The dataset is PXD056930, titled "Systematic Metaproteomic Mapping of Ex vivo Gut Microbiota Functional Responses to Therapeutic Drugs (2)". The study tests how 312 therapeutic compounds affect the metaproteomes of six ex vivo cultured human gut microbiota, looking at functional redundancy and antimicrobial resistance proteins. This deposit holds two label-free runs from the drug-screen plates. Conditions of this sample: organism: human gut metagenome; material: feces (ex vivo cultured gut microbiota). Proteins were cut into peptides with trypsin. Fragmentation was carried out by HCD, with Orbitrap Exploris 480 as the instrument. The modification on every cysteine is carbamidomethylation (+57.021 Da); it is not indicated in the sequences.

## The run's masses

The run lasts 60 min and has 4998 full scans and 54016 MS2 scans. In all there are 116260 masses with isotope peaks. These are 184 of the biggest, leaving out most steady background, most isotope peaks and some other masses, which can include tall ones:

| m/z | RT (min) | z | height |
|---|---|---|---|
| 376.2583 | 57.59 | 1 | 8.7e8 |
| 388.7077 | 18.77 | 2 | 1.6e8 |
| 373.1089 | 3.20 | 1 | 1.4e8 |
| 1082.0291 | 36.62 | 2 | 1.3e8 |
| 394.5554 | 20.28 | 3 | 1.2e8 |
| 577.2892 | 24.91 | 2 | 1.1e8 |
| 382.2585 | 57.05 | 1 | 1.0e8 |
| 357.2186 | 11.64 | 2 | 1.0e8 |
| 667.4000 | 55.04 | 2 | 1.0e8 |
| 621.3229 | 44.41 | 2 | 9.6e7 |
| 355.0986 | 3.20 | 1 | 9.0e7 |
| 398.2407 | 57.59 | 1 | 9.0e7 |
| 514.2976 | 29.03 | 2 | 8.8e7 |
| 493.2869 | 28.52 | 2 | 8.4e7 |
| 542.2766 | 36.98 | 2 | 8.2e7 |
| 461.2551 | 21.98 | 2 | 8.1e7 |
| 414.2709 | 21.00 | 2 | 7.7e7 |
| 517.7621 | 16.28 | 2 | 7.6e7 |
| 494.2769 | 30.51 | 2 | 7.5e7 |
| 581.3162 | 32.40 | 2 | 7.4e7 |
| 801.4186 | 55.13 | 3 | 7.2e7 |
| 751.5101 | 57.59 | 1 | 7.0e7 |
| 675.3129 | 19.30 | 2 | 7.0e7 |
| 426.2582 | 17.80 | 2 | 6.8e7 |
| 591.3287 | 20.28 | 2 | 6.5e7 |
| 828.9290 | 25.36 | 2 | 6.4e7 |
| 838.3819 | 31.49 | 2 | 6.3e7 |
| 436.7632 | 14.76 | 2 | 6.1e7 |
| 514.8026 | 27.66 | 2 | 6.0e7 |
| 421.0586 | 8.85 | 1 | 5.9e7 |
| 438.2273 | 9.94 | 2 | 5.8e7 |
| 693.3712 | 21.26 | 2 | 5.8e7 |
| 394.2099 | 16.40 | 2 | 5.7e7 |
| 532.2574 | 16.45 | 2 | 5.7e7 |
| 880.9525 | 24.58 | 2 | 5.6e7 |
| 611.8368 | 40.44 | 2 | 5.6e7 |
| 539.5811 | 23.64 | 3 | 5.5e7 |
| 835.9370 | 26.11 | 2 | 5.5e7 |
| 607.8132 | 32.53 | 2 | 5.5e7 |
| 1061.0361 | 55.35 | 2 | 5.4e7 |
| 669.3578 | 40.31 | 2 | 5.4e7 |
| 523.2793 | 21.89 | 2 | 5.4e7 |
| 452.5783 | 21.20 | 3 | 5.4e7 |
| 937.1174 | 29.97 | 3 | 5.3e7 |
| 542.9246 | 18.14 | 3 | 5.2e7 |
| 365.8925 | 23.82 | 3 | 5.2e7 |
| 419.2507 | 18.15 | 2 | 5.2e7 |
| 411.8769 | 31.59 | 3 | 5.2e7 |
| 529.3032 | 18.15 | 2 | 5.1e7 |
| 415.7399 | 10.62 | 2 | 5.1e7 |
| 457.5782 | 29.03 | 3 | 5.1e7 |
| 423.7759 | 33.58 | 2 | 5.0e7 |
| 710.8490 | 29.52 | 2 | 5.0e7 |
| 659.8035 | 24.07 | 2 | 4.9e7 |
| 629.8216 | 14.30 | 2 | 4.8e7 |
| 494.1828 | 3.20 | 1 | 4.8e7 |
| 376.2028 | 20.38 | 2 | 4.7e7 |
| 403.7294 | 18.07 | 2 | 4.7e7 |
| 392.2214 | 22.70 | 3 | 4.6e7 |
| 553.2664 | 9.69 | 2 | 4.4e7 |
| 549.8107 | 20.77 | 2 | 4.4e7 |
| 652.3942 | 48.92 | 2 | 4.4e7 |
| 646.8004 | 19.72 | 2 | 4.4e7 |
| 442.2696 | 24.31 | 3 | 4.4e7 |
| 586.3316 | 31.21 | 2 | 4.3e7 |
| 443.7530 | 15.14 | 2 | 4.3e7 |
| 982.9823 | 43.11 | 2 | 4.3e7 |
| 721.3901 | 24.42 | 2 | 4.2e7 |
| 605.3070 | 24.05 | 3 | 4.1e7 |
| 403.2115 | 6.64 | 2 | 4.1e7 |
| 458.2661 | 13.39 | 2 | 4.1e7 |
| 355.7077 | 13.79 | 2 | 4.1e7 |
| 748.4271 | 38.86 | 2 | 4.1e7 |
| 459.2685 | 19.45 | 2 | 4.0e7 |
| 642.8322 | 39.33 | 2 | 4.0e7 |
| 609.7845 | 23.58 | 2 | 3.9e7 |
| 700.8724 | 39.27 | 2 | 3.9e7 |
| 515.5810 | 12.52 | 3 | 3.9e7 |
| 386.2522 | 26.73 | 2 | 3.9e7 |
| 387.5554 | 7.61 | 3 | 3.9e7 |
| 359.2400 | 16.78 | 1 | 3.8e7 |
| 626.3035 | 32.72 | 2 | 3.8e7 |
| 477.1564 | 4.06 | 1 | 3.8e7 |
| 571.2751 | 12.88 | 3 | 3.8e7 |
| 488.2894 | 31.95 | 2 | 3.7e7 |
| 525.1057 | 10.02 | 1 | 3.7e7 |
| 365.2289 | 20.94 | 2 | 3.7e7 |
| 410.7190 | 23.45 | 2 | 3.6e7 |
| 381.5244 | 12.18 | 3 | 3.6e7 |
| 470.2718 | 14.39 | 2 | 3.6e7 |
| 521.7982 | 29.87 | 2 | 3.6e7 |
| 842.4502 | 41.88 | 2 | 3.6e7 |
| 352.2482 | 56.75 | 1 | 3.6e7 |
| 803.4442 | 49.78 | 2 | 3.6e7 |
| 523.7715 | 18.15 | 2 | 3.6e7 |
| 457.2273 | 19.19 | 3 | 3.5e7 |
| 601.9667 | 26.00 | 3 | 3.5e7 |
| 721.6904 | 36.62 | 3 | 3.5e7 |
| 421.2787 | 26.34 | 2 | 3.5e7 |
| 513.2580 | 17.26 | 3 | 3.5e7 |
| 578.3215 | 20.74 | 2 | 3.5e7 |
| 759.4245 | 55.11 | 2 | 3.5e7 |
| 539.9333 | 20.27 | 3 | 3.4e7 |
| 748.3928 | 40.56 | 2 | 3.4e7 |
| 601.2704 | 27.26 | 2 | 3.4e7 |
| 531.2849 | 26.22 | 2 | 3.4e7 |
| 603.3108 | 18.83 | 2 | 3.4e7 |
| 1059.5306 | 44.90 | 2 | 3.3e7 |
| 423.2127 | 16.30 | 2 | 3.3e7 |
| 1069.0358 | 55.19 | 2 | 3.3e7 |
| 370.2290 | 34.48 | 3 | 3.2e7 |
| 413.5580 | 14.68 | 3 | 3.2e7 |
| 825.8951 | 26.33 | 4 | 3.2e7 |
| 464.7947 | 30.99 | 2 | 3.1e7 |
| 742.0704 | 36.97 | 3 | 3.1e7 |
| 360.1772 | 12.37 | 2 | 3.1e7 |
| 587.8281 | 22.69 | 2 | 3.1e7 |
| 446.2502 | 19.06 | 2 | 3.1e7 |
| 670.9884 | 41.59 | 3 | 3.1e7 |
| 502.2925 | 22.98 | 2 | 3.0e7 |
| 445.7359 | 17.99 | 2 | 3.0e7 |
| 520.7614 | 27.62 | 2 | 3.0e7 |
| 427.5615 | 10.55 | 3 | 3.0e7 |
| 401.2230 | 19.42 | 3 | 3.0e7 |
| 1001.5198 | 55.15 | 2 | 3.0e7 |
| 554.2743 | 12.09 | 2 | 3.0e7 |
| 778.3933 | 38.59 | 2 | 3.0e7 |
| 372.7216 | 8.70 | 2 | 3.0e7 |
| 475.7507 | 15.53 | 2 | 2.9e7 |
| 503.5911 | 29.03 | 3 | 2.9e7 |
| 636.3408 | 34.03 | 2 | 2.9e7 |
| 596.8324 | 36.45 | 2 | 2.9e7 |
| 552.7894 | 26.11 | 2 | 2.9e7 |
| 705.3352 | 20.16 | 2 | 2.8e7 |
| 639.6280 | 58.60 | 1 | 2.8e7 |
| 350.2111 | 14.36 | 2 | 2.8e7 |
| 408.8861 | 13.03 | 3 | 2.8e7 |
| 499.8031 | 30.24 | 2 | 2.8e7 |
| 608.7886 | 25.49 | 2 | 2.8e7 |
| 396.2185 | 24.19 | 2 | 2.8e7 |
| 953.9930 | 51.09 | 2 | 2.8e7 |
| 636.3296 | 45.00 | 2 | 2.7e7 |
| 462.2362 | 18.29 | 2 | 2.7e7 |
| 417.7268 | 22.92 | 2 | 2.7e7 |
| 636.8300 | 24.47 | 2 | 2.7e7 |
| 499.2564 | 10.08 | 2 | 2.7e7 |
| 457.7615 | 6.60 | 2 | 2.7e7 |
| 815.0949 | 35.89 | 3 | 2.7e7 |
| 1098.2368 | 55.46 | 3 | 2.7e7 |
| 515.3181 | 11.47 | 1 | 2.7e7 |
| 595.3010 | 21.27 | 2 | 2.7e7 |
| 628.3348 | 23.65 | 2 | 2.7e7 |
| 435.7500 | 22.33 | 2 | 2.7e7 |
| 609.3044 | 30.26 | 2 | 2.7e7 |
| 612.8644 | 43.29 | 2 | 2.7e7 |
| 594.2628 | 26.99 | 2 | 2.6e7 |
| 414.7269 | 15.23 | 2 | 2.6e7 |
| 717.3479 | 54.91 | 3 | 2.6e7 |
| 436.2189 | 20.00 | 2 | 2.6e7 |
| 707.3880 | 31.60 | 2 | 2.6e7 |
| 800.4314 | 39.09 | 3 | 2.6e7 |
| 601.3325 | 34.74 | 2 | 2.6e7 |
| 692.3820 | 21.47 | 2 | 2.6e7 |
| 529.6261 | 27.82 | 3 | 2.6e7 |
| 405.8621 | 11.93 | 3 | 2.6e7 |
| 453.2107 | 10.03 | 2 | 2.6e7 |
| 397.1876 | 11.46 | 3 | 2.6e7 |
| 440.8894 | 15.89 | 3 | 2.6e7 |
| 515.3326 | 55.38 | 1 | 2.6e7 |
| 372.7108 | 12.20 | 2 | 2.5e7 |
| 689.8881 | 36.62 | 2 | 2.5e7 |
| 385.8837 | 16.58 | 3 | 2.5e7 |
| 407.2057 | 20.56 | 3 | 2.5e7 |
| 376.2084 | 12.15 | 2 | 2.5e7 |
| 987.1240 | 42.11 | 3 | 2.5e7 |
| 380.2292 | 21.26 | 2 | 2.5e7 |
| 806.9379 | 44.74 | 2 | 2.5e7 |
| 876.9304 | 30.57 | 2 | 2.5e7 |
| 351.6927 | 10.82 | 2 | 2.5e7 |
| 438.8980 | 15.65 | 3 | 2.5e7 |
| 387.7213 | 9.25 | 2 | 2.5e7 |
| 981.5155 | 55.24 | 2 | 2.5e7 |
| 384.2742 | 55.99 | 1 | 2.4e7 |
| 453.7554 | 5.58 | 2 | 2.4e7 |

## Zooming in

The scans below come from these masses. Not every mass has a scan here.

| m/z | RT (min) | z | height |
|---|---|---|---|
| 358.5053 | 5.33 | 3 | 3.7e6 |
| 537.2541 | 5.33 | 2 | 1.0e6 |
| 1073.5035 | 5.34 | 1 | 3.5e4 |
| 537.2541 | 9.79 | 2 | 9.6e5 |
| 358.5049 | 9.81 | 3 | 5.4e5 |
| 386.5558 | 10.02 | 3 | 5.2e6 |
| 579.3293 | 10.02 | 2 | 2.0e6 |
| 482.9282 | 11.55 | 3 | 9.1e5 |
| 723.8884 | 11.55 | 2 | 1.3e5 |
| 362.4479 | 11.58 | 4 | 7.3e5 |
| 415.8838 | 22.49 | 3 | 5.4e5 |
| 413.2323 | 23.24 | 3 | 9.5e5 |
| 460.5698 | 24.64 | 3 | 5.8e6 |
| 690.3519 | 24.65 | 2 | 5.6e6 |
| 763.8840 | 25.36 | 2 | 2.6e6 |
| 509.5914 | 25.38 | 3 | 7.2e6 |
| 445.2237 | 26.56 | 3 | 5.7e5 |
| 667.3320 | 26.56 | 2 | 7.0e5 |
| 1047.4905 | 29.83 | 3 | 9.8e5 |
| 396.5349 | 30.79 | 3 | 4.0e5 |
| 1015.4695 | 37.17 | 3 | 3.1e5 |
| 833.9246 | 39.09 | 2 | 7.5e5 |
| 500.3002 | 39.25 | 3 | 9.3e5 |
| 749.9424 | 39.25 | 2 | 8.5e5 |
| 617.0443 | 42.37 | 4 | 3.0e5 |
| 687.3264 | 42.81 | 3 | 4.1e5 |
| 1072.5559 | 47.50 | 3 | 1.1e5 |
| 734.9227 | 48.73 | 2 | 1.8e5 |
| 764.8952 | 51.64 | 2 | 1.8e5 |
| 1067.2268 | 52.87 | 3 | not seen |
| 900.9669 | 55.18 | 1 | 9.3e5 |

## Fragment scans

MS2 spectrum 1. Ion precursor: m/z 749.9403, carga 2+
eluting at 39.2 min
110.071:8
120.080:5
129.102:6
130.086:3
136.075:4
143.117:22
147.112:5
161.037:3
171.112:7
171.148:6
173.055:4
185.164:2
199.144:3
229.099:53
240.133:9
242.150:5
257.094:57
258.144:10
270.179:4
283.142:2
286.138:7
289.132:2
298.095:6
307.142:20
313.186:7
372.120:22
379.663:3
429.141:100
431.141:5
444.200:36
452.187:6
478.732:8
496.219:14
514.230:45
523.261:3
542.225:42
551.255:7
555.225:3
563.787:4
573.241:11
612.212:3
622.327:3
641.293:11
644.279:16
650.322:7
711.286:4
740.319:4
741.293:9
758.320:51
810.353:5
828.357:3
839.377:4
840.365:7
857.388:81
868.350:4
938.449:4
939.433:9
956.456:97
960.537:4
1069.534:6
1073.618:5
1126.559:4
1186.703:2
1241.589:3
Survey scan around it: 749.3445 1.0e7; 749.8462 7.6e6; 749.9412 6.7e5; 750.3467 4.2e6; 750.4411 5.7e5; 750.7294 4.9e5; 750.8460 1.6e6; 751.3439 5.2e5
Peptide candidates:
* AVAALLETVKGEVAK | 90%
Matched peaks:
* 129.102 = y1-H2O
* 130.086 = y1-NH3
* 143.117 = a2
* 147.112 = y1
* 171.112 = b2
* 242.150 = b3
* 313.186 = b4
* 960.537 = y9
* 1073.618 = y10
* 1186.703 = y11

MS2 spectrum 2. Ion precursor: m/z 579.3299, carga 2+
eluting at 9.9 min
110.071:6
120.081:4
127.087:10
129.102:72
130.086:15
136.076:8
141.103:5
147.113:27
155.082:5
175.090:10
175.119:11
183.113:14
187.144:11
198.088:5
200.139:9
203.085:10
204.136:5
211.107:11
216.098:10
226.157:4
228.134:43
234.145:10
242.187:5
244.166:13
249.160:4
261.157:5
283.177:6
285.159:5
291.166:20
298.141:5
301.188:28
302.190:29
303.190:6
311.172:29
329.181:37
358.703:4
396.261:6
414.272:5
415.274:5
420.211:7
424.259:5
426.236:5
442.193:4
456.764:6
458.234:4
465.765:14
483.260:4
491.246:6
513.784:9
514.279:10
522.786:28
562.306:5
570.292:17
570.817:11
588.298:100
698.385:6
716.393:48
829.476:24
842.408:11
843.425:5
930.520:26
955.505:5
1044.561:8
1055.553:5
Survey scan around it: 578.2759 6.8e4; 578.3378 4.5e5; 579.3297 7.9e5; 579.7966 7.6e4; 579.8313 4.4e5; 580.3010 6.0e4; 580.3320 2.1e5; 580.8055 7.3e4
Peptide candidates:
* LNTIKPAEGSK | 99%
Matched peaks:
* 129.102 = y1-H2O
* 130.086 = y1-NH3
* 147.113 = y1
* 198.088 = int NT-H2O
* 200.139 = a2
* 211.107 = b2-NH3
* 216.098 = int NT
* 226.157 = int KP
* 228.134 = b2
* 234.145 = y2
* 242.187 = int IK
* 291.166 = y3
* 298.141 = int PAE
* 301.188 = a3
* 311.172 = b3-H2O
* 329.181 = b3
* 358.703 = y7++
* 420.211 = y4
* 424.259 = b4-H2O
* 426.236 = int KPAE
* 442.193 = int PAEGS
* 456.764 = y9-H2O++
* 465.765 = y9++
* 491.246 = y5
* 513.784 = y10-H2O++
* 514.279 = y10-NH3++
* 522.786 = y10++
* 570.292 = y6-H2O
* 570.817 = precursor-NH3++
* 588.298 = y6
* 698.385 = y7-H2O
* 716.393 = y7
* 829.476 = y8
* 930.520 = y9
* 1044.561 = y10

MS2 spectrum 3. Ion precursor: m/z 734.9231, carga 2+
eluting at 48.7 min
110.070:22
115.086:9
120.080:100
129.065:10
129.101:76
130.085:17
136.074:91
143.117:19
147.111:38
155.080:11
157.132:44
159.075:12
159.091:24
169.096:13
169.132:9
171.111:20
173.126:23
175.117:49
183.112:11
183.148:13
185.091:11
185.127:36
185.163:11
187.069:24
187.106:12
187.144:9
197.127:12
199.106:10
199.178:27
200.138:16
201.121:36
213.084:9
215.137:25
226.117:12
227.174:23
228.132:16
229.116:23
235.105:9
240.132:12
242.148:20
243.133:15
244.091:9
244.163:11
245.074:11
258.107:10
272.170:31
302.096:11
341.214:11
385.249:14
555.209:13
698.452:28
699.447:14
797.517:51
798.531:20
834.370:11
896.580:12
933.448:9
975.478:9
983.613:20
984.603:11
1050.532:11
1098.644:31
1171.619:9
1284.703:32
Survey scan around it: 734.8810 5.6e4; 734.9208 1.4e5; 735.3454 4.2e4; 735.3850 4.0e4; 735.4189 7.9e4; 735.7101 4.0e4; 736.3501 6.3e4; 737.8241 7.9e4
Peptide candidates:
* LAGEDSVVSLIIPR | 99%
Matched peaks:
* 157.132 = a2
* 175.117 = y1
* 185.127 = b2
* 242.148 = b3
* 258.107 = int AGE
* 272.170 = y2
* 302.096 = int GED
* 385.249 = y3
* 698.452 = y6
* 797.517 = y7
* 896.580 = y8
* 983.613 = y9
* 1098.644 = y10
* 1284.703 = y12

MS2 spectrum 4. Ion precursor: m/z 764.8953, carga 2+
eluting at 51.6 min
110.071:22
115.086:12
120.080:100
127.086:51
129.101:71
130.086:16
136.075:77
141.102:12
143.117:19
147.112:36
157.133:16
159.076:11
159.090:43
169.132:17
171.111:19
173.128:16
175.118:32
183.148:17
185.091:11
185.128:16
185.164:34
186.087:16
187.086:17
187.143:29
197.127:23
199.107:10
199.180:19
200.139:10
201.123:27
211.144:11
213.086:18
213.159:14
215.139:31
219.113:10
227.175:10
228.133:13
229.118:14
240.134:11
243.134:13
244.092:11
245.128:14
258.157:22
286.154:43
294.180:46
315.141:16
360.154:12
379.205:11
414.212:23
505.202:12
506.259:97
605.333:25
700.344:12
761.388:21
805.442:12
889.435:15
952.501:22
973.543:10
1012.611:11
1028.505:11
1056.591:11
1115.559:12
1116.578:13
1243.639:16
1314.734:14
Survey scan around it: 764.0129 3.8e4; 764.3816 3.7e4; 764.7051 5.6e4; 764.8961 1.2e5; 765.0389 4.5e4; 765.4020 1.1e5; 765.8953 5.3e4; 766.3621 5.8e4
Peptide candidates:
* VWQYFTVVPDFK | 99%
Matched peaks:
* 120.080 = immonium F
* 129.101 = y1-H2O
* 130.086 = y1-NH3
* 136.075 = immonium Y
* 147.112 = y1
* 159.090 = immonium W
* 169.132 = int VP-CO
* 173.128 = int TV-CO
* 185.091 = int PD-CO
* 197.127 = int VP
* 201.123 = int TV
* 213.086 = int PD
* 258.157 = a2
* 286.154 = b2
* 294.180 = y2
* 360.154 = int PDF
* 414.212 = b3
* 506.259 = y4
* 605.333 = y5
* 805.442 = y7
* 952.501 = y8
* 1243.639 = y10

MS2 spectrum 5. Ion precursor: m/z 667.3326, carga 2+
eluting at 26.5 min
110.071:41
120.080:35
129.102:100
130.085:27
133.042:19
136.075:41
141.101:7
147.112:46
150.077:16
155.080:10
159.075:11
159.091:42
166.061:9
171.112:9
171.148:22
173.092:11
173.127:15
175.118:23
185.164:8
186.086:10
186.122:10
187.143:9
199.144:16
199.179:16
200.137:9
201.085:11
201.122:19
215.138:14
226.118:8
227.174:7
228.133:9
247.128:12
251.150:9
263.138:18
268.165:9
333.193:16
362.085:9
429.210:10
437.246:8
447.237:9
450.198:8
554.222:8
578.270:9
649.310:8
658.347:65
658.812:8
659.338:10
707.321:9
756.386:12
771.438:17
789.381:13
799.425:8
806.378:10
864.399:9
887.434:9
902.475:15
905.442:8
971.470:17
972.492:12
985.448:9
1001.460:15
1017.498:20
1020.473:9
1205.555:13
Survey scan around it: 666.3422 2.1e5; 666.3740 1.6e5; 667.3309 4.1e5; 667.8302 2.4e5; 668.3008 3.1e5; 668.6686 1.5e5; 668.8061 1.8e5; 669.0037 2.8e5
Peptide candidates:
* KGQDVVEMNWK | 99%
Matched peaks:
* 129.102 = y1-H2O
* 130.085 = y1-NH3
* 147.112 = y1
* 159.091 = immonium W
* 186.122 = b2
* 333.193 = y2
* 429.210 = b4
* 447.237 = y3
* 578.270 = y4
* 658.812 = precursor-NH3++
* 707.321 = y5
* 756.386 = b7
* 806.378 = y6
* 887.434 = b8
* 905.442 = y7
* 1001.460 = b9
* 1020.473 = y8
* 1205.555 = y10

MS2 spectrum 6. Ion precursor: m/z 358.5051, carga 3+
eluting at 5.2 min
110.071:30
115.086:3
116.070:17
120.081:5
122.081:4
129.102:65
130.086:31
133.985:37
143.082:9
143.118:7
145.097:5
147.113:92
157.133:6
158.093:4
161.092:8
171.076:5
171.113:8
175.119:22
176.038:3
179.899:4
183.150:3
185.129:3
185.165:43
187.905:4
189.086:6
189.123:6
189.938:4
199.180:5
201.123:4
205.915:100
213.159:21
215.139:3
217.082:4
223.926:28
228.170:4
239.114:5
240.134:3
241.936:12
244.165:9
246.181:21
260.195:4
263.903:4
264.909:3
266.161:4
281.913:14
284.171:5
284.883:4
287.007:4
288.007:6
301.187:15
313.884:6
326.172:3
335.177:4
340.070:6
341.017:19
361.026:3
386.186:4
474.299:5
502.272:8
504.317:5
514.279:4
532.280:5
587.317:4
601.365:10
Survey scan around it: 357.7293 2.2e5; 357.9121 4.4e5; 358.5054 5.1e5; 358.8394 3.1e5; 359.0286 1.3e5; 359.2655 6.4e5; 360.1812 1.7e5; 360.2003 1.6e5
Peptide candidates:
* STDTHFTHK | 99%
Matched peaks:
* 110.071 = immonium H
* 120.081 = immonium F
* 129.102 = y1-H2O
* 130.086 = y1-NH3
* 147.113 = y1
* 161.092 = a2
* 171.076 = b2-H2O
* 189.086 = b2
* 266.161 = y2-H2O
* 284.171 = y2
* 326.172 = y5-H2O++
* 335.177 = y5++
* 514.279 = y4-H2O

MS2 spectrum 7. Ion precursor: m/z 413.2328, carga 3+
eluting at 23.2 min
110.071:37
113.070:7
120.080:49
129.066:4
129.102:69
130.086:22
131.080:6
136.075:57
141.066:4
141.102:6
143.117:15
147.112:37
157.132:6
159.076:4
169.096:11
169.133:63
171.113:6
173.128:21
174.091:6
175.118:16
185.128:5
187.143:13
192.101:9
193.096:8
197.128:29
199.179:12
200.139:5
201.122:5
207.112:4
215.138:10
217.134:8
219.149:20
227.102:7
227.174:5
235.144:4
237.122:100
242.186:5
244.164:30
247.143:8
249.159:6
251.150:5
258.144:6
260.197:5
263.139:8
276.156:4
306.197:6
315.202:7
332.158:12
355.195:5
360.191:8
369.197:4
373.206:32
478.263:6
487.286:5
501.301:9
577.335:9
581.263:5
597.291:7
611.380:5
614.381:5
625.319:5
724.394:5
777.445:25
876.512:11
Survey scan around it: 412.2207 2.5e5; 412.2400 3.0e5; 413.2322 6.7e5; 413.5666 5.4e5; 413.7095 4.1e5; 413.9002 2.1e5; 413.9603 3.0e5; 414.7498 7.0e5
Peptide candidates:
* TYPVYLKPEK | 99%
Matched peaks:
* 129.102 = y1-H2O
* 130.086 = y1-NH3
* 136.075 = immonium Y
* 147.112 = y1
* 237.122 = a2
* 258.144 = y2-H2O
* 276.156 = y2
* 355.195 = y3-H2O
* 360.191 = int YPV
* 373.206 = y3
* 487.286 = y8++
* 501.301 = y4
* 614.381 = y5
* 777.445 = y6
* 876.512 = y7

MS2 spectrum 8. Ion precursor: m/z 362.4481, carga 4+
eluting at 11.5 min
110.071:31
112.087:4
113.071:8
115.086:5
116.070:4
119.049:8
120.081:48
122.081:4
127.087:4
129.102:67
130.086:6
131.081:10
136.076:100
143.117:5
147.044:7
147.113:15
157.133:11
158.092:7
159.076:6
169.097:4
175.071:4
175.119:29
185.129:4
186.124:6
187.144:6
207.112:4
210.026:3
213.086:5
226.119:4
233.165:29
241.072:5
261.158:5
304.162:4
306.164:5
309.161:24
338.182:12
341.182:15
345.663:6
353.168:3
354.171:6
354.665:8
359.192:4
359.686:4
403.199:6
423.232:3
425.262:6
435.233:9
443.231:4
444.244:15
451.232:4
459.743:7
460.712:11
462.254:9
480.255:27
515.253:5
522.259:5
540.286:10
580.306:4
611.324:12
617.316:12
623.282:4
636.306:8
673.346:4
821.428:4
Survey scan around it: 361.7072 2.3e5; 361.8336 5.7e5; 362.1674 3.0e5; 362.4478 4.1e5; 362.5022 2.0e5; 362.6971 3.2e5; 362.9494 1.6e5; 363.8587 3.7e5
Peptide candidates:
* GTLKEPGKNSPYR | 99%
Matched peaks:
* 112.087 = immonium R-NH3
* 131.081 = a2
* 136.076 = immonium Y
* 158.092 = y1-NH3
* 159.076 = b2
* 175.119 = y1
* 338.182 = y2
* 435.233 = y3
* 451.232 = y8-NH3++
* 459.743 = y8++
* 515.253 = y9-H2O++
* 522.259 = y4
* 636.306 = y5
* 821.428 = y7

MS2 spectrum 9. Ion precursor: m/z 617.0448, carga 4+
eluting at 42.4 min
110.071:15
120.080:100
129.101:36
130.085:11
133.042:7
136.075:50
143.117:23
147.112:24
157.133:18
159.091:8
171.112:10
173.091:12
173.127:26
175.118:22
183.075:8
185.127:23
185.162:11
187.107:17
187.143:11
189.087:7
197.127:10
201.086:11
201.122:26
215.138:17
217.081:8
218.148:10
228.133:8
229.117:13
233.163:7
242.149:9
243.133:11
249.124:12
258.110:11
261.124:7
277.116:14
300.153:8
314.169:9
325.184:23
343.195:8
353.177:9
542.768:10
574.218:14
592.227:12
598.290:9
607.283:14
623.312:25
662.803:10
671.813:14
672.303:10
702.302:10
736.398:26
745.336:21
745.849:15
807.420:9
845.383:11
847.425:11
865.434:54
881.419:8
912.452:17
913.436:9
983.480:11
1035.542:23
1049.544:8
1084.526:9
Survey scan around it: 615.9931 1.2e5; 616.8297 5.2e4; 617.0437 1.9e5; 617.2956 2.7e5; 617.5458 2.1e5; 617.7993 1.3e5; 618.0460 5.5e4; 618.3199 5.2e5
Peptide candidates:
* EGYNQIASIFEETAGNEKEHAK | 90%
Matched peaks:
* 110.071 = immonium H
* 120.080 = immonium F
* 129.101 = y1-H2O
* 130.085 = y1-NH3
* 136.075 = immonium Y
* 147.112 = y1
* 201.122 = y2-NH3
* 218.148 = y2
* 542.768 = y10++
* 574.218 = b5-H2O
* 592.227 = b5
* 598.290 = y11-H2O++
* 607.283 = y11++
* 662.803 = y12-H2O++
* 671.813 = y12++
* 745.336 = y13++
* 845.383 = b8-H2O
* 912.452 = y8
* 983.480 = y9
* 1084.526 = y10

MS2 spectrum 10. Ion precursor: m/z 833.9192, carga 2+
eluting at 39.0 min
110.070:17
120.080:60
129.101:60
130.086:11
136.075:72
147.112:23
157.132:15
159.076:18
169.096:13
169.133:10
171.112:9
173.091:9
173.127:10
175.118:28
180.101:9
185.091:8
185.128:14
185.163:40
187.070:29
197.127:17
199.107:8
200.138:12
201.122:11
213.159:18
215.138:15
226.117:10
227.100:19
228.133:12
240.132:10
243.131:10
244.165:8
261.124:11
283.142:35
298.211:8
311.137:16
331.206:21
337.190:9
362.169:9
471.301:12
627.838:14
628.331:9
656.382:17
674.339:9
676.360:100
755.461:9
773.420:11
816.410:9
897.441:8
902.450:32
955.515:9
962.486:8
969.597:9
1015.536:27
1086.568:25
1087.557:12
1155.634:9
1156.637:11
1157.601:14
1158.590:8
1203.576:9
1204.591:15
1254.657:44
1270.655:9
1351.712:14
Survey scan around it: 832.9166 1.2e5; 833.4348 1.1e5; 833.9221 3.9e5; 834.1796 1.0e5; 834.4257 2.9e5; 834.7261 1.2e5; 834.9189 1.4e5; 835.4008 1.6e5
Peptide candidates:
* GEEPPAAIEVVEDGVR | 99%
Matched peaks:
* 159.076 = a2
* 175.118 = y1
* 187.070 = b2
* 240.132 = int PAA
* 331.206 = y3
* 627.838 = y12++
* 674.339 = y6
* 676.360 = y13++
* 773.420 = y7
* 902.450 = y8
* 1015.536 = y9
* 1086.568 = y10
* 1157.601 = y11
* 1203.576 = b12-H2O
* 1254.657 = y12
* 1351.712 = y13

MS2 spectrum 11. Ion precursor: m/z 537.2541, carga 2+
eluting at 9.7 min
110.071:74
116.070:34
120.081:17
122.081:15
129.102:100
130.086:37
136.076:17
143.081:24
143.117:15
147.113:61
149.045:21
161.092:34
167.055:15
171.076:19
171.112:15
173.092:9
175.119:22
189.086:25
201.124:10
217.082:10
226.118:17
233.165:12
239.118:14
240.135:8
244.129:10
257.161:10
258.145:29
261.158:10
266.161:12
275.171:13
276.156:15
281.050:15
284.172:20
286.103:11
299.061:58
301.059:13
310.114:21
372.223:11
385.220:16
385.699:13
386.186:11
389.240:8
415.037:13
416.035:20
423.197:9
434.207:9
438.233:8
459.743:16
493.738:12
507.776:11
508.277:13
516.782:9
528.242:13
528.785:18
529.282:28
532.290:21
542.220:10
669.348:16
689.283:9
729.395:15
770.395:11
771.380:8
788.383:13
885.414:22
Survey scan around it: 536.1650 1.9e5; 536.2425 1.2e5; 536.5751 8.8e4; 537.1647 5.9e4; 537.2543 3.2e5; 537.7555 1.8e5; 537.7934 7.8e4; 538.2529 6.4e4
Same neutral mass as scan 6, at another charge, but 4 min later. Recurring here: that scan's b2, y1 and y2.
Peptide candidates:
* STDTHFTHK | 99%
Matched peaks:
* 110.071 = immonium H
* 120.081 = immonium F
* 129.102 = y1-H2O
* 130.086 = y1-NH3
* 147.113 = y1
* 161.092 = a2
* 171.076 = b2-H2O
* 189.086 = b2
* 266.161 = y2-H2O
* 284.172 = y2
* 286.103 = b3-H2O
* 385.220 = y3
* 385.699 = y6++
* 434.207 = y7-H2O++
* 493.738 = y8++
* 528.242 = precursor-H2O++
* 532.290 = y4
* 542.220 = b5
* 669.348 = y5
* 689.283 = b6
* 770.395 = y6
* 885.414 = y7

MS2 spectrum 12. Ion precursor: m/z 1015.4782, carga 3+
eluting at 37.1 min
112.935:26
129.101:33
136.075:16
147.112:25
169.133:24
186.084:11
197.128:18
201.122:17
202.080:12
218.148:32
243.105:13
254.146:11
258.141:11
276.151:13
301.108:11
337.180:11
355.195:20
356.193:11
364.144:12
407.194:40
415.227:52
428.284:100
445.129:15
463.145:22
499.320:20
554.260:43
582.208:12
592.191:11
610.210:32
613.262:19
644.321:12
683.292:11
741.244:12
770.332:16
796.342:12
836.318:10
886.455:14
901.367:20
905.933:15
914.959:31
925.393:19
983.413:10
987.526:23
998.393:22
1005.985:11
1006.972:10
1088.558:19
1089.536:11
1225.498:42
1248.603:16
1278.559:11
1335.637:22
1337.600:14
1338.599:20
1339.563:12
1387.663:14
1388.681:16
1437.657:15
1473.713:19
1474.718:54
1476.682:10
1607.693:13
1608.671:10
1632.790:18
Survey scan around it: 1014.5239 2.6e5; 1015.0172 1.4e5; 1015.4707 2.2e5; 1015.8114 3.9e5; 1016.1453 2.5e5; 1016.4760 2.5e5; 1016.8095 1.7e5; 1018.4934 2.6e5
Peptide candidates:
* GANFDKYEGQDIVSNASCTTNCLAPLAK | 90%
Matched peaks:
* 129.101 = y1-H2O
* 136.075 = immonium Y
* 147.112 = y1
* 201.122 = y2-NH3
* 218.148 = y2
* 243.105 = b3
* 428.284 = y4
* 499.320 = y5
* 554.260 = int FDKY
* 613.262 = b11++
* 796.342 = b7
* 925.393 = b8
* 987.526 = y9
* 1088.558 = y10
* 1225.498 = b11
* 1248.603 = y11
* 1335.637 = y12
* 1338.599 = b12
* 1388.681 = y13-H2O
* 1437.657 = b13

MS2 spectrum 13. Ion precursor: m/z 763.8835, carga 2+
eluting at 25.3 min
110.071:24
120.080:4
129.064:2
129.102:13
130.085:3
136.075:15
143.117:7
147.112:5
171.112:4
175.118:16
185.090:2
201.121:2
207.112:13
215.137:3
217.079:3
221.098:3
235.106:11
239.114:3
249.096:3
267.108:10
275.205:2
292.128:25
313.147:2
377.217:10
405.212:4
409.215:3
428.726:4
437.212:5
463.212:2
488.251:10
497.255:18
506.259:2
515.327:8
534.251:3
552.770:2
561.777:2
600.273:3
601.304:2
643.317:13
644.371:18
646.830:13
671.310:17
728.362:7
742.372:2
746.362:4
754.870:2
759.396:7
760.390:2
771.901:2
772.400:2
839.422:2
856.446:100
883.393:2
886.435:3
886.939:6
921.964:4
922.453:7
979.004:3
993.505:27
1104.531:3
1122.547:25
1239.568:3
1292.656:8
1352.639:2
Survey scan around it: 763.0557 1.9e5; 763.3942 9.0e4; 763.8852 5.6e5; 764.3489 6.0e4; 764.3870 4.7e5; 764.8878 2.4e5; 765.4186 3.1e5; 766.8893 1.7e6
Peptide candidates:
* AYGIEHPDEGVALR | 99%
Matched peaks:
* 110.071 = immonium H
* 136.075 = immonium Y
* 143.117 = int GI-CO
* 171.112 = int GI
* 175.118 = y1
* 207.112 = a2
* 235.106 = b2
* 239.114 = int EH-CO
* 249.096 = int EH-H2O
* 267.108 = int EH
* 292.128 = b3
* 377.217 = a4
* 405.212 = b4
* 428.726 = y8++
* 437.212 = int GIEH
* 463.212 = int YGIE
* 488.251 = y9-H2O++
* 497.255 = y9++
* 506.259 = a5
* 515.327 = y5
* 534.251 = b5
* 552.770 = y10-H2O++
* 561.777 = y10++
* 643.317 = a6
* 644.371 = y6
* 646.830 = y12++
* 671.310 = b6
* 728.362 = y13++
* 742.372 = y7-NH3
* 754.870 = precursor-H2O++
* 759.396 = y7
* 839.422 = y8-NH3
* 856.446 = y8
* 883.393 = b8
* 993.505 = y9
* 1104.531 = y10-H2O
* 1122.547 = y10
* 1239.568 = b12
* 1292.656 = y12
* 1352.639 = b13

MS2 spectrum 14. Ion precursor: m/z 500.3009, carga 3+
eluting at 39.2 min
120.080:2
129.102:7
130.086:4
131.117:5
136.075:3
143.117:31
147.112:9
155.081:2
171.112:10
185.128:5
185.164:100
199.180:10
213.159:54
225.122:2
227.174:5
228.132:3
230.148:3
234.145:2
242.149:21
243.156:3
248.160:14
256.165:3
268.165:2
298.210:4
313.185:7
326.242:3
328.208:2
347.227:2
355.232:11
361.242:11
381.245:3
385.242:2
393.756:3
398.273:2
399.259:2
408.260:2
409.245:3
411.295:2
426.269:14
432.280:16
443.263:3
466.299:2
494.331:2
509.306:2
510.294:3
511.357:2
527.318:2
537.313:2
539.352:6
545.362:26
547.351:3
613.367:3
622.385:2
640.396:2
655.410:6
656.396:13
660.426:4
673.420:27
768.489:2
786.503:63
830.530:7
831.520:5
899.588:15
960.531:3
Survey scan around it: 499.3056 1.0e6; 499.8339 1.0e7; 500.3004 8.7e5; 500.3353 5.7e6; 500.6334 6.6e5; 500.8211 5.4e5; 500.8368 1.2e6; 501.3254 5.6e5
The same neutral mass as scan 1, in a different charge state and at about the same time. The peaks in common include scan 1's b2, b3, b4, y1 and y9.
Peptide candidates:
* AVAALLETVKGEVAK | 99%
Matched peaks:
* 129.102 = y1-H2O
* 130.086 = y1-NH3
* 143.117 = a2
* 147.112 = y1
* 171.112 = b2
* 242.149 = b3
* 313.185 = b4
* 398.273 = a5
* 408.260 = b5-H2O
* 426.269 = b5
* 511.357 = a6
* 527.318 = b11++
* 537.313 = y10++
* 539.352 = b6
* 613.367 = y6-H2O
* 960.531 = y9
Likely co-fragmented peptide: VLLQLALTK, 2+, precursor 499.83. Ions: b2 213.159, y2 248.160, b3 326.242, y3 361.242, y4 432.280, y5 545.362, y6 673.420, y7 786.503, y8 899.588

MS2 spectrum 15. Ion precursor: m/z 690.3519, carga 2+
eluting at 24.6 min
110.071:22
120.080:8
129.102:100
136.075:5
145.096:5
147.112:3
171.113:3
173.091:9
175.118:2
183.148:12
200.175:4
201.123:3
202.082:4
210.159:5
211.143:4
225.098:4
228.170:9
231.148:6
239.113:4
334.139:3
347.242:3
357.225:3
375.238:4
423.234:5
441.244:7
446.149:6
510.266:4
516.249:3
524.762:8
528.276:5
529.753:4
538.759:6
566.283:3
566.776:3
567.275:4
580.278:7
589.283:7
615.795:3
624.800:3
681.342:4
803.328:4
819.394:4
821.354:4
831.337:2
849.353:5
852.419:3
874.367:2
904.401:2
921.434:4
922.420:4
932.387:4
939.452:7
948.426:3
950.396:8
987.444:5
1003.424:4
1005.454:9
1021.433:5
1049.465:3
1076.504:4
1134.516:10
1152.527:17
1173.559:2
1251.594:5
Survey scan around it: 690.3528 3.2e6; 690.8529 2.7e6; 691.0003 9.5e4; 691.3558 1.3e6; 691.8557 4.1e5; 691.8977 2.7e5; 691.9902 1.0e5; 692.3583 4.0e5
Peptide candidates:
* KVFGEYQSHTAL | 99%
Matched peaks:
* 110.071 = immonium H
* 120.080 = immonium F
* 136.075 = immonium Y
* 145.096 = int TA-CO
* 173.091 = int TA
* 200.175 = a2
* 210.159 = b2-H2O
* 211.143 = b2-NH3
* 225.098 = int SH
* 228.170 = b2
* 239.113 = int HT
* 334.139 = int FGE
* 347.242 = a3
* 357.225 = b3-H2O
* 375.238 = b3
* 423.234 = y4-H2O
* 441.244 = y4
* 510.266 = y5-H2O
* 528.276 = y5
* 529.753 = b9-H2O++
* 538.759 = b9++
* 580.278 = b10-H2O++
* 589.283 = b10++
* 615.795 = b11-H2O++
* 624.800 = b11++
* 681.342 = precursor-H2O++
* 819.394 = y7
* 852.419 = b7
* 921.434 = b8-H2O
* 922.420 = b8-NH3
* 939.452 = b8
* 987.444 = y9-H2O
* 1005.454 = y9
* 1076.504 = b9
* 1134.516 = y10-H2O
* 1152.527 = y10
* 1251.594 = y11

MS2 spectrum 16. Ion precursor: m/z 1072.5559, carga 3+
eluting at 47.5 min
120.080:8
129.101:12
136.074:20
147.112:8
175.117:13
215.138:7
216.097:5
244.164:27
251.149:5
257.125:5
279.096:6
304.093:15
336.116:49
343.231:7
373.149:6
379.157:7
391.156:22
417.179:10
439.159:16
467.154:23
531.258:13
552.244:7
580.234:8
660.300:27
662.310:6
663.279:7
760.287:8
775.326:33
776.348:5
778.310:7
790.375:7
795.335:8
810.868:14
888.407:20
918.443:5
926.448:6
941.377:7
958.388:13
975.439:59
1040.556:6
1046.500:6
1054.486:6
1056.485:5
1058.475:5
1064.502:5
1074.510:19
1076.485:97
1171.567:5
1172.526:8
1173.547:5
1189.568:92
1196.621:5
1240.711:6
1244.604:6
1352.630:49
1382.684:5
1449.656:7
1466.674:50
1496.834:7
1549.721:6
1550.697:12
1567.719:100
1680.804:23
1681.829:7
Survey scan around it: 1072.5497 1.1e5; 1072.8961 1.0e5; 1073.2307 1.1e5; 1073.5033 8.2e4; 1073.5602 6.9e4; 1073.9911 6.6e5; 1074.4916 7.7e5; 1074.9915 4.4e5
Peptide candidates:
* HIGPDAAQQQEM(+15.99)LNAVGAQSLNALTGQIVPK | 90%
Matched peaks:
* 129.101 = y1-H2O
* 147.112 = y1
* 244.164 = y2
* 251.149 = b2
* 343.231 = y3
* 790.375 = b8
* 810.868 = b15++
* 918.443 = b9
* 1046.500 = b10
* 1240.711 = y12
* 1496.834 = y15

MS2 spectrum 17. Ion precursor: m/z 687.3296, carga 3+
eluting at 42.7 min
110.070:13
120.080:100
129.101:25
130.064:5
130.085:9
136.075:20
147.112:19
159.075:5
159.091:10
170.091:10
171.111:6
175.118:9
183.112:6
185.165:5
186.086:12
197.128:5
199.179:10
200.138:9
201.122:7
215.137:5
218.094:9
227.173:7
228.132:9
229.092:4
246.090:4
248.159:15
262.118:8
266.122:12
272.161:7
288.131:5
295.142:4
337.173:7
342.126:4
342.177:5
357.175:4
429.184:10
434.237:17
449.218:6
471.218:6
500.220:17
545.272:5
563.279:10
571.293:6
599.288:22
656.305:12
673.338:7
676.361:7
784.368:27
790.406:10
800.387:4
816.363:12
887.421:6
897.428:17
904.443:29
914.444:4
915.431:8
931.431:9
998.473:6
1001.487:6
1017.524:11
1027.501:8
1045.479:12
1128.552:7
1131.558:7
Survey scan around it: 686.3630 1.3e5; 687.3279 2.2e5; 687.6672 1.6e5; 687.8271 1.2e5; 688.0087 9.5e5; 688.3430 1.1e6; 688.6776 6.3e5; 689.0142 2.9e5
Peptide candidates:
* KGDATDVEVTFPEDYFVK | 90%
Matched peaks:
* 120.080 = immonium F
* 129.101 = y1-H2O
* 130.085 = y1-NH3
* 136.075 = immonium Y
* 147.112 = y1
* 197.128 = y3++
* 342.126 = int PED
* 449.218 = y7++
* 800.387 = y6
* 816.363 = b8
* 897.428 = y7
* 915.431 = b9
* 998.473 = b10-H2O

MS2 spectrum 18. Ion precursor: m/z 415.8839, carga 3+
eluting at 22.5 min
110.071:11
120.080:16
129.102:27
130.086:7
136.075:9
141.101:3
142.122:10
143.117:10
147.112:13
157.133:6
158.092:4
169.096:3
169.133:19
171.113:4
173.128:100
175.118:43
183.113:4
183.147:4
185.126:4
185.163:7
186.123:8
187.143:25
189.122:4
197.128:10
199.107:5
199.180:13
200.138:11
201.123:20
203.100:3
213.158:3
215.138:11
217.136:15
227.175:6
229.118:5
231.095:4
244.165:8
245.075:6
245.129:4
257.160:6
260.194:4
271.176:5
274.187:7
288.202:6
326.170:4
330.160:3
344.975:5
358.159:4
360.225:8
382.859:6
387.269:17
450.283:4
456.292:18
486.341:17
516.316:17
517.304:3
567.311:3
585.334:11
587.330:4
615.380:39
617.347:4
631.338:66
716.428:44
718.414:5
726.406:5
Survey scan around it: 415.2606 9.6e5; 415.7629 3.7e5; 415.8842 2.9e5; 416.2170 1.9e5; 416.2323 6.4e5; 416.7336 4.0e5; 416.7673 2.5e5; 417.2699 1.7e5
Peptide candidates:
* VPEDFAHFKR | 90%
Matched peaks:
* 110.071 = immonium H
* 120.080 = immonium F
* 158.092 = y1-NH3
* 169.133 = a2
* 175.118 = y1
* 197.128 = b2
* 326.170 = b3
* 382.859 = y9+++
* 450.283 = y3

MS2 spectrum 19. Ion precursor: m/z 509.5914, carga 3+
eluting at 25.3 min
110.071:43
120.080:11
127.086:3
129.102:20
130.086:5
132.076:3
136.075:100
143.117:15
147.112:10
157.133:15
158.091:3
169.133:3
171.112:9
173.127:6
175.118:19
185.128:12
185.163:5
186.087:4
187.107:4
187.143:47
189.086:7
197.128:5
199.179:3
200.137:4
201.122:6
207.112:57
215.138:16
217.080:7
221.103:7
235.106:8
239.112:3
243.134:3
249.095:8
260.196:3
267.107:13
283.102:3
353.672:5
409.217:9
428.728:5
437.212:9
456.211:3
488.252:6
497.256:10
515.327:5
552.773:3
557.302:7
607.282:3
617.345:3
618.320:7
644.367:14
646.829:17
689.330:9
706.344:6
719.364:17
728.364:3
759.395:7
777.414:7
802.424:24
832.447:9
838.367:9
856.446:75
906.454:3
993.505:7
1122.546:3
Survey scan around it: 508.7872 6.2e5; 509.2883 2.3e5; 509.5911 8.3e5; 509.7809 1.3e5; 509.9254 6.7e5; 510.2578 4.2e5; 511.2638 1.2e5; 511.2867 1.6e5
The same neutral mass as scan 13, at another charge and at about the same time. Shared peaks include scan 13's y7, y8, y8++, y9, y9++, y10, y12++ and y13++.
Peptide candidates:
* AYGIEHPDEGVALR | 99%
Matched peaks:
* 110.071 = immonium H
* 136.075 = immonium Y
* 143.117 = int GI-CO
* 157.133 = int AL-CO
* 158.091 = y1-NH3
* 171.112 = int GI
* 175.118 = y1
* 185.128 = int AL
* 207.112 = a2
* 215.138 = int IE-CO
* 235.106 = b2
* 239.112 = int EH-CO
* 243.134 = int IE
* 249.095 = int EH-H2O
* 267.107 = int EH
* 428.728 = y8++
* 437.212 = int GIEH
* 488.252 = y9-H2O++
* 497.256 = y9++
* 515.327 = y5
* 552.773 = y10-H2O++
* 618.320 = y11++
* 644.367 = y6
* 646.829 = y12++
* 728.364 = y13++
* 759.395 = y7
* 856.446 = y8
* 993.505 = y9
* 1122.546 = y10

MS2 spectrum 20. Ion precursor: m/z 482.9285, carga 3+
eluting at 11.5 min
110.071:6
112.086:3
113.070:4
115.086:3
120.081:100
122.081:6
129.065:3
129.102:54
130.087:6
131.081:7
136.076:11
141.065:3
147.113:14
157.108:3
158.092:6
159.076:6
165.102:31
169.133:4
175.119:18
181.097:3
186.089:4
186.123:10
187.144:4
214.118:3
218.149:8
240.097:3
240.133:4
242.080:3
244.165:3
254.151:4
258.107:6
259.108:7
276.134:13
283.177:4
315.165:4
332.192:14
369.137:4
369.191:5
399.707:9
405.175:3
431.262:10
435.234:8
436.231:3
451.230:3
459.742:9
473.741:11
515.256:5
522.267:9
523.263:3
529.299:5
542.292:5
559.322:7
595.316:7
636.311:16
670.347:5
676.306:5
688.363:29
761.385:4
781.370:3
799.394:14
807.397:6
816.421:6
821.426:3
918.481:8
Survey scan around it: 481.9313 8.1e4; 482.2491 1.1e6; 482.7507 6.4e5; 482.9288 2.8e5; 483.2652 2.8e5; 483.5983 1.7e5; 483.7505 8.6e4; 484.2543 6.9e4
The same neutral mass as scan 8, in a different charge state and at about the same time. Recurring here: that scan's b2, y1, y3, y4, y5, y7 and y8++.
Peptide candidates:
* GTLKEPGKNSPYR | 99%
Matched peaks:
* 112.086 = immonium R-NH3
* 131.081 = a2
* 136.076 = immonium Y
* 141.065 = b2-H2O
* 157.108 = y1-H2O
* 158.092 = y1-NH3
* 159.076 = b2
* 175.119 = y1
* 244.165 = a3
* 254.151 = b3-H2O
* 283.177 = int PGK
* 435.234 = y3
* 451.230 = y8-NH3++
* 459.742 = y8++
* 515.256 = y9-H2O++
* 522.267 = y4
* 529.299 = b5
* 636.311 = y5
* 821.426 = y7
* 918.481 = y8
Likely co-fragmented peptide: RPDGSYIR, 2+, precursor 482.25. Ions: b3 369.191, y5 595.316, b6 676.306, y7 807.397

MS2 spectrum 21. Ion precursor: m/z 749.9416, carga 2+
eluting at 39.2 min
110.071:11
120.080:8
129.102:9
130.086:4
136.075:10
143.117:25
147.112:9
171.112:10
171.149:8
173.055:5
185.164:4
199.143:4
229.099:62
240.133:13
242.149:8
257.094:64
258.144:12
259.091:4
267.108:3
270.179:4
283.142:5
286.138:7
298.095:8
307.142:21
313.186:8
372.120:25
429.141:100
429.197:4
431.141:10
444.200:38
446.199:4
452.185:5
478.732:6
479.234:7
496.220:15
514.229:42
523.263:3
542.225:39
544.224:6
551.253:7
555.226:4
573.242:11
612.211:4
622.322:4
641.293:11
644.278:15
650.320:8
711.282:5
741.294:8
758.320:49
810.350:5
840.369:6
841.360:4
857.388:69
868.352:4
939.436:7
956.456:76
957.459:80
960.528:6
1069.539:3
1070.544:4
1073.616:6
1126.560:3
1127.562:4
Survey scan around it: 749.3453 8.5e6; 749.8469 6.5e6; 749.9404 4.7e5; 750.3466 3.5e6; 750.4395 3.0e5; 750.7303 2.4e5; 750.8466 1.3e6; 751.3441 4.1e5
Same precursor as scan 1 and at about the same time. Shared peaks include scan 1's b2, b3, b4, y1, y9 and y10.
Peptide candidates:
* AVAALLETVKGEVAK | 90%
Matched peaks:
* 129.102 = y1-H2O
* 130.086 = y1-NH3
* 143.117 = a2
* 147.112 = y1
* 171.112 = b2
* 242.149 = b3
* 313.186 = b4
* 960.528 = y9
* 1073.616 = y10

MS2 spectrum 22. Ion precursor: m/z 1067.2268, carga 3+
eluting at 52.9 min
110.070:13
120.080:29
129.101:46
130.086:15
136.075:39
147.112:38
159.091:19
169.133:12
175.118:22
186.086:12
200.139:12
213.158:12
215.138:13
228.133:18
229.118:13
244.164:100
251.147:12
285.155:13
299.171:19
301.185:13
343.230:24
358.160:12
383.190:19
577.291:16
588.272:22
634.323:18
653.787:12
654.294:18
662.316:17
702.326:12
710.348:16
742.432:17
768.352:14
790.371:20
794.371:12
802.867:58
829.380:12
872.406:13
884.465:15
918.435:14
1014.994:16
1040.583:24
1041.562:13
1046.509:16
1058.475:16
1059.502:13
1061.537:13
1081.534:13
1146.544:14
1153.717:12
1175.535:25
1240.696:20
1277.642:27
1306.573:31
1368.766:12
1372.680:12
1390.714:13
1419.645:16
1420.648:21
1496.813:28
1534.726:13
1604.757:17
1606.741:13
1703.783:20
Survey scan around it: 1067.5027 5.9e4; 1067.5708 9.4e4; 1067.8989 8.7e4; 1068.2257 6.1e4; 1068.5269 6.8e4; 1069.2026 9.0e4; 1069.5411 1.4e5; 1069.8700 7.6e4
Relative to scan 16, this peptide measures about 15.99 Da lighter. Shared peaks include scan 16's b8, b9, b10, y1, y2, y3, y12 and y15. Moved by the same mass, divided by the ion's charge: that scan's b15++ to 802.867.
Peptide candidates:
* HIGPDAAQQQEMLNAVGAQSLNALTGQIVPK | 99%
Matched peaks:
* 110.070 = immonium H
* 129.101 = y1-H2O
* 130.086 = y1-NH3
* 147.112 = y1
* 186.086 = int NA
* 200.139 = int LN-CO
* 213.158 = int IV
* 215.138 = int LT
* 228.133 = int LN
* 244.164 = y2
* 251.147 = b2
* 285.155 = int NAV
* 299.171 = int LNA
* 343.230 = y3
* 383.190 = int IGPD
* 588.272 = b11++
* 634.323 = a7
* 653.787 = b12++
* 654.294 = b12++ isotope
* 662.316 = b7
* 710.348 = b13++
* 742.432 = y7
* 790.371 = b8
* 794.371 = b15-NH3++
* 802.867 = b15++
* 872.406 = b17-NH3++
* 918.435 = b9
* 1014.994 = b20-H2O++
* 1040.583 = y10
* 1046.509 = b10
* 1061.537 = precursor-NH3+++
* 1175.535 = b11
* 1240.696 = y12
* 1306.573 = b12
* 1368.766 = y13
* 1372.680 = b27++
* 1419.645 = b13
* 1420.648 = b13 isotope
* 1496.813 = y15
* 1604.757 = b15
* 1703.783 = b16

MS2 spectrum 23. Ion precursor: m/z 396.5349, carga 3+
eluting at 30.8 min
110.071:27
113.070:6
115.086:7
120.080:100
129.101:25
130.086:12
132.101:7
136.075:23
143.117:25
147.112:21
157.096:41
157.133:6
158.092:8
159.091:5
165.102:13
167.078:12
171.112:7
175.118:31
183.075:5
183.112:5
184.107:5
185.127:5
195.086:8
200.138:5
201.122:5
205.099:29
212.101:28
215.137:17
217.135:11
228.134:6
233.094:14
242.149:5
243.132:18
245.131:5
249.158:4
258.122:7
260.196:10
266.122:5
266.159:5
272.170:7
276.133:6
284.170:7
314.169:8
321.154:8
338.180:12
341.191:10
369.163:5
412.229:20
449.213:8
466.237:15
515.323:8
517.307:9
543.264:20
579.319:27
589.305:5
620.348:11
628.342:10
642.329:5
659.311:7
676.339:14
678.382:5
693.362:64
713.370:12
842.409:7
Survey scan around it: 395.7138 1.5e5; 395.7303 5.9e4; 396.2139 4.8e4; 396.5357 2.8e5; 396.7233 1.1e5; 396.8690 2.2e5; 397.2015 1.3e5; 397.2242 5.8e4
Peptide candidates:
* TMLEAVMAGHK | 99%
Matched peaks:
* 110.071 = immonium H
* 129.101 = y1-H2O
* 130.086 = y1-NH3
* 147.112 = y1
* 205.099 = a2
* 233.094 = b2
* 266.122 = int AGH
* 266.159 = y2-H2O
* 284.170 = y2
* 314.169 = int LEA
* 341.191 = y3
* 412.229 = y4
* 543.264 = y5
* 642.329 = y6
* 713.370 = y7
* 842.409 = y8

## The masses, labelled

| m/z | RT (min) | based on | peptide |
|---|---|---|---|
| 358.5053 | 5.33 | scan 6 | STDTHFTHK |
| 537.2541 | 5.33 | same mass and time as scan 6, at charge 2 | STDTHFTHK |
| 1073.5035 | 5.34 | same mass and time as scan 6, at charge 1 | STDTHFTHK |
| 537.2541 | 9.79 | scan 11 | STDTHFTHK |
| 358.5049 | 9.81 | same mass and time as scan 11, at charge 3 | STDTHFTHK |
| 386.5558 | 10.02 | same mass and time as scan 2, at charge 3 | LNTIKPAEGSK |
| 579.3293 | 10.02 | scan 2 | LNTIKPAEGSK |
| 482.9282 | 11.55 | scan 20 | GTLKEPGKNSPYR |
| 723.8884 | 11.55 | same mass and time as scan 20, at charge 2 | GTLKEPGKNSPYR |
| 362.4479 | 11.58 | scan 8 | GTLKEPGKNSPYR |
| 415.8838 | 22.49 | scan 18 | VPEDFAHFKR |
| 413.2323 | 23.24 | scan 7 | TYPVYLKPEK |
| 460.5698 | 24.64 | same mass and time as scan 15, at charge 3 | KVFGEYQSHTAL |
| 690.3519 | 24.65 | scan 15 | KVFGEYQSHTAL |
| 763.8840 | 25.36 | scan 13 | AYGIEHPDEGVALR |
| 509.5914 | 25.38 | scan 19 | AYGIEHPDEGVALR |
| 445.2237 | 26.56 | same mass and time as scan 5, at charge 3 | KGQDVVEMNWK |
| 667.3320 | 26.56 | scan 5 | KGQDVVEMNWK |
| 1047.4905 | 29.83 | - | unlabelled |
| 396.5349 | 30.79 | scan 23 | TMLEAVMAGHK |
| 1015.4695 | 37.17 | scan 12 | GANFDKYEGQDIVSNASCTTNCLAPLAK |
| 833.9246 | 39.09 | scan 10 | GEEPPAAIEVVEDGVR |
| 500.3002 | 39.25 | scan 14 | AVAALLETVKGEVAK |
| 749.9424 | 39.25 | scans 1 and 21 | AVAALLETVKGEVAK |
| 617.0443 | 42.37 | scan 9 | EGYNQIASIFEETAGNEKEHAK |
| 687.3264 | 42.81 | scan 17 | KGDATDVEVTFPEDYFVK |
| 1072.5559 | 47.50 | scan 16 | HIGPDAAQQQEM(+15.99)LNAVGAQSLNALTGQIVPK |
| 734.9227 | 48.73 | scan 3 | LAGEDSVVSLIIPR |
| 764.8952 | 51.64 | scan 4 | VWQYFTVVPDFK |
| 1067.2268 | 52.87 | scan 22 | HIGPDAAQQQEMLNAVGAQSLNALTGQIVPK |
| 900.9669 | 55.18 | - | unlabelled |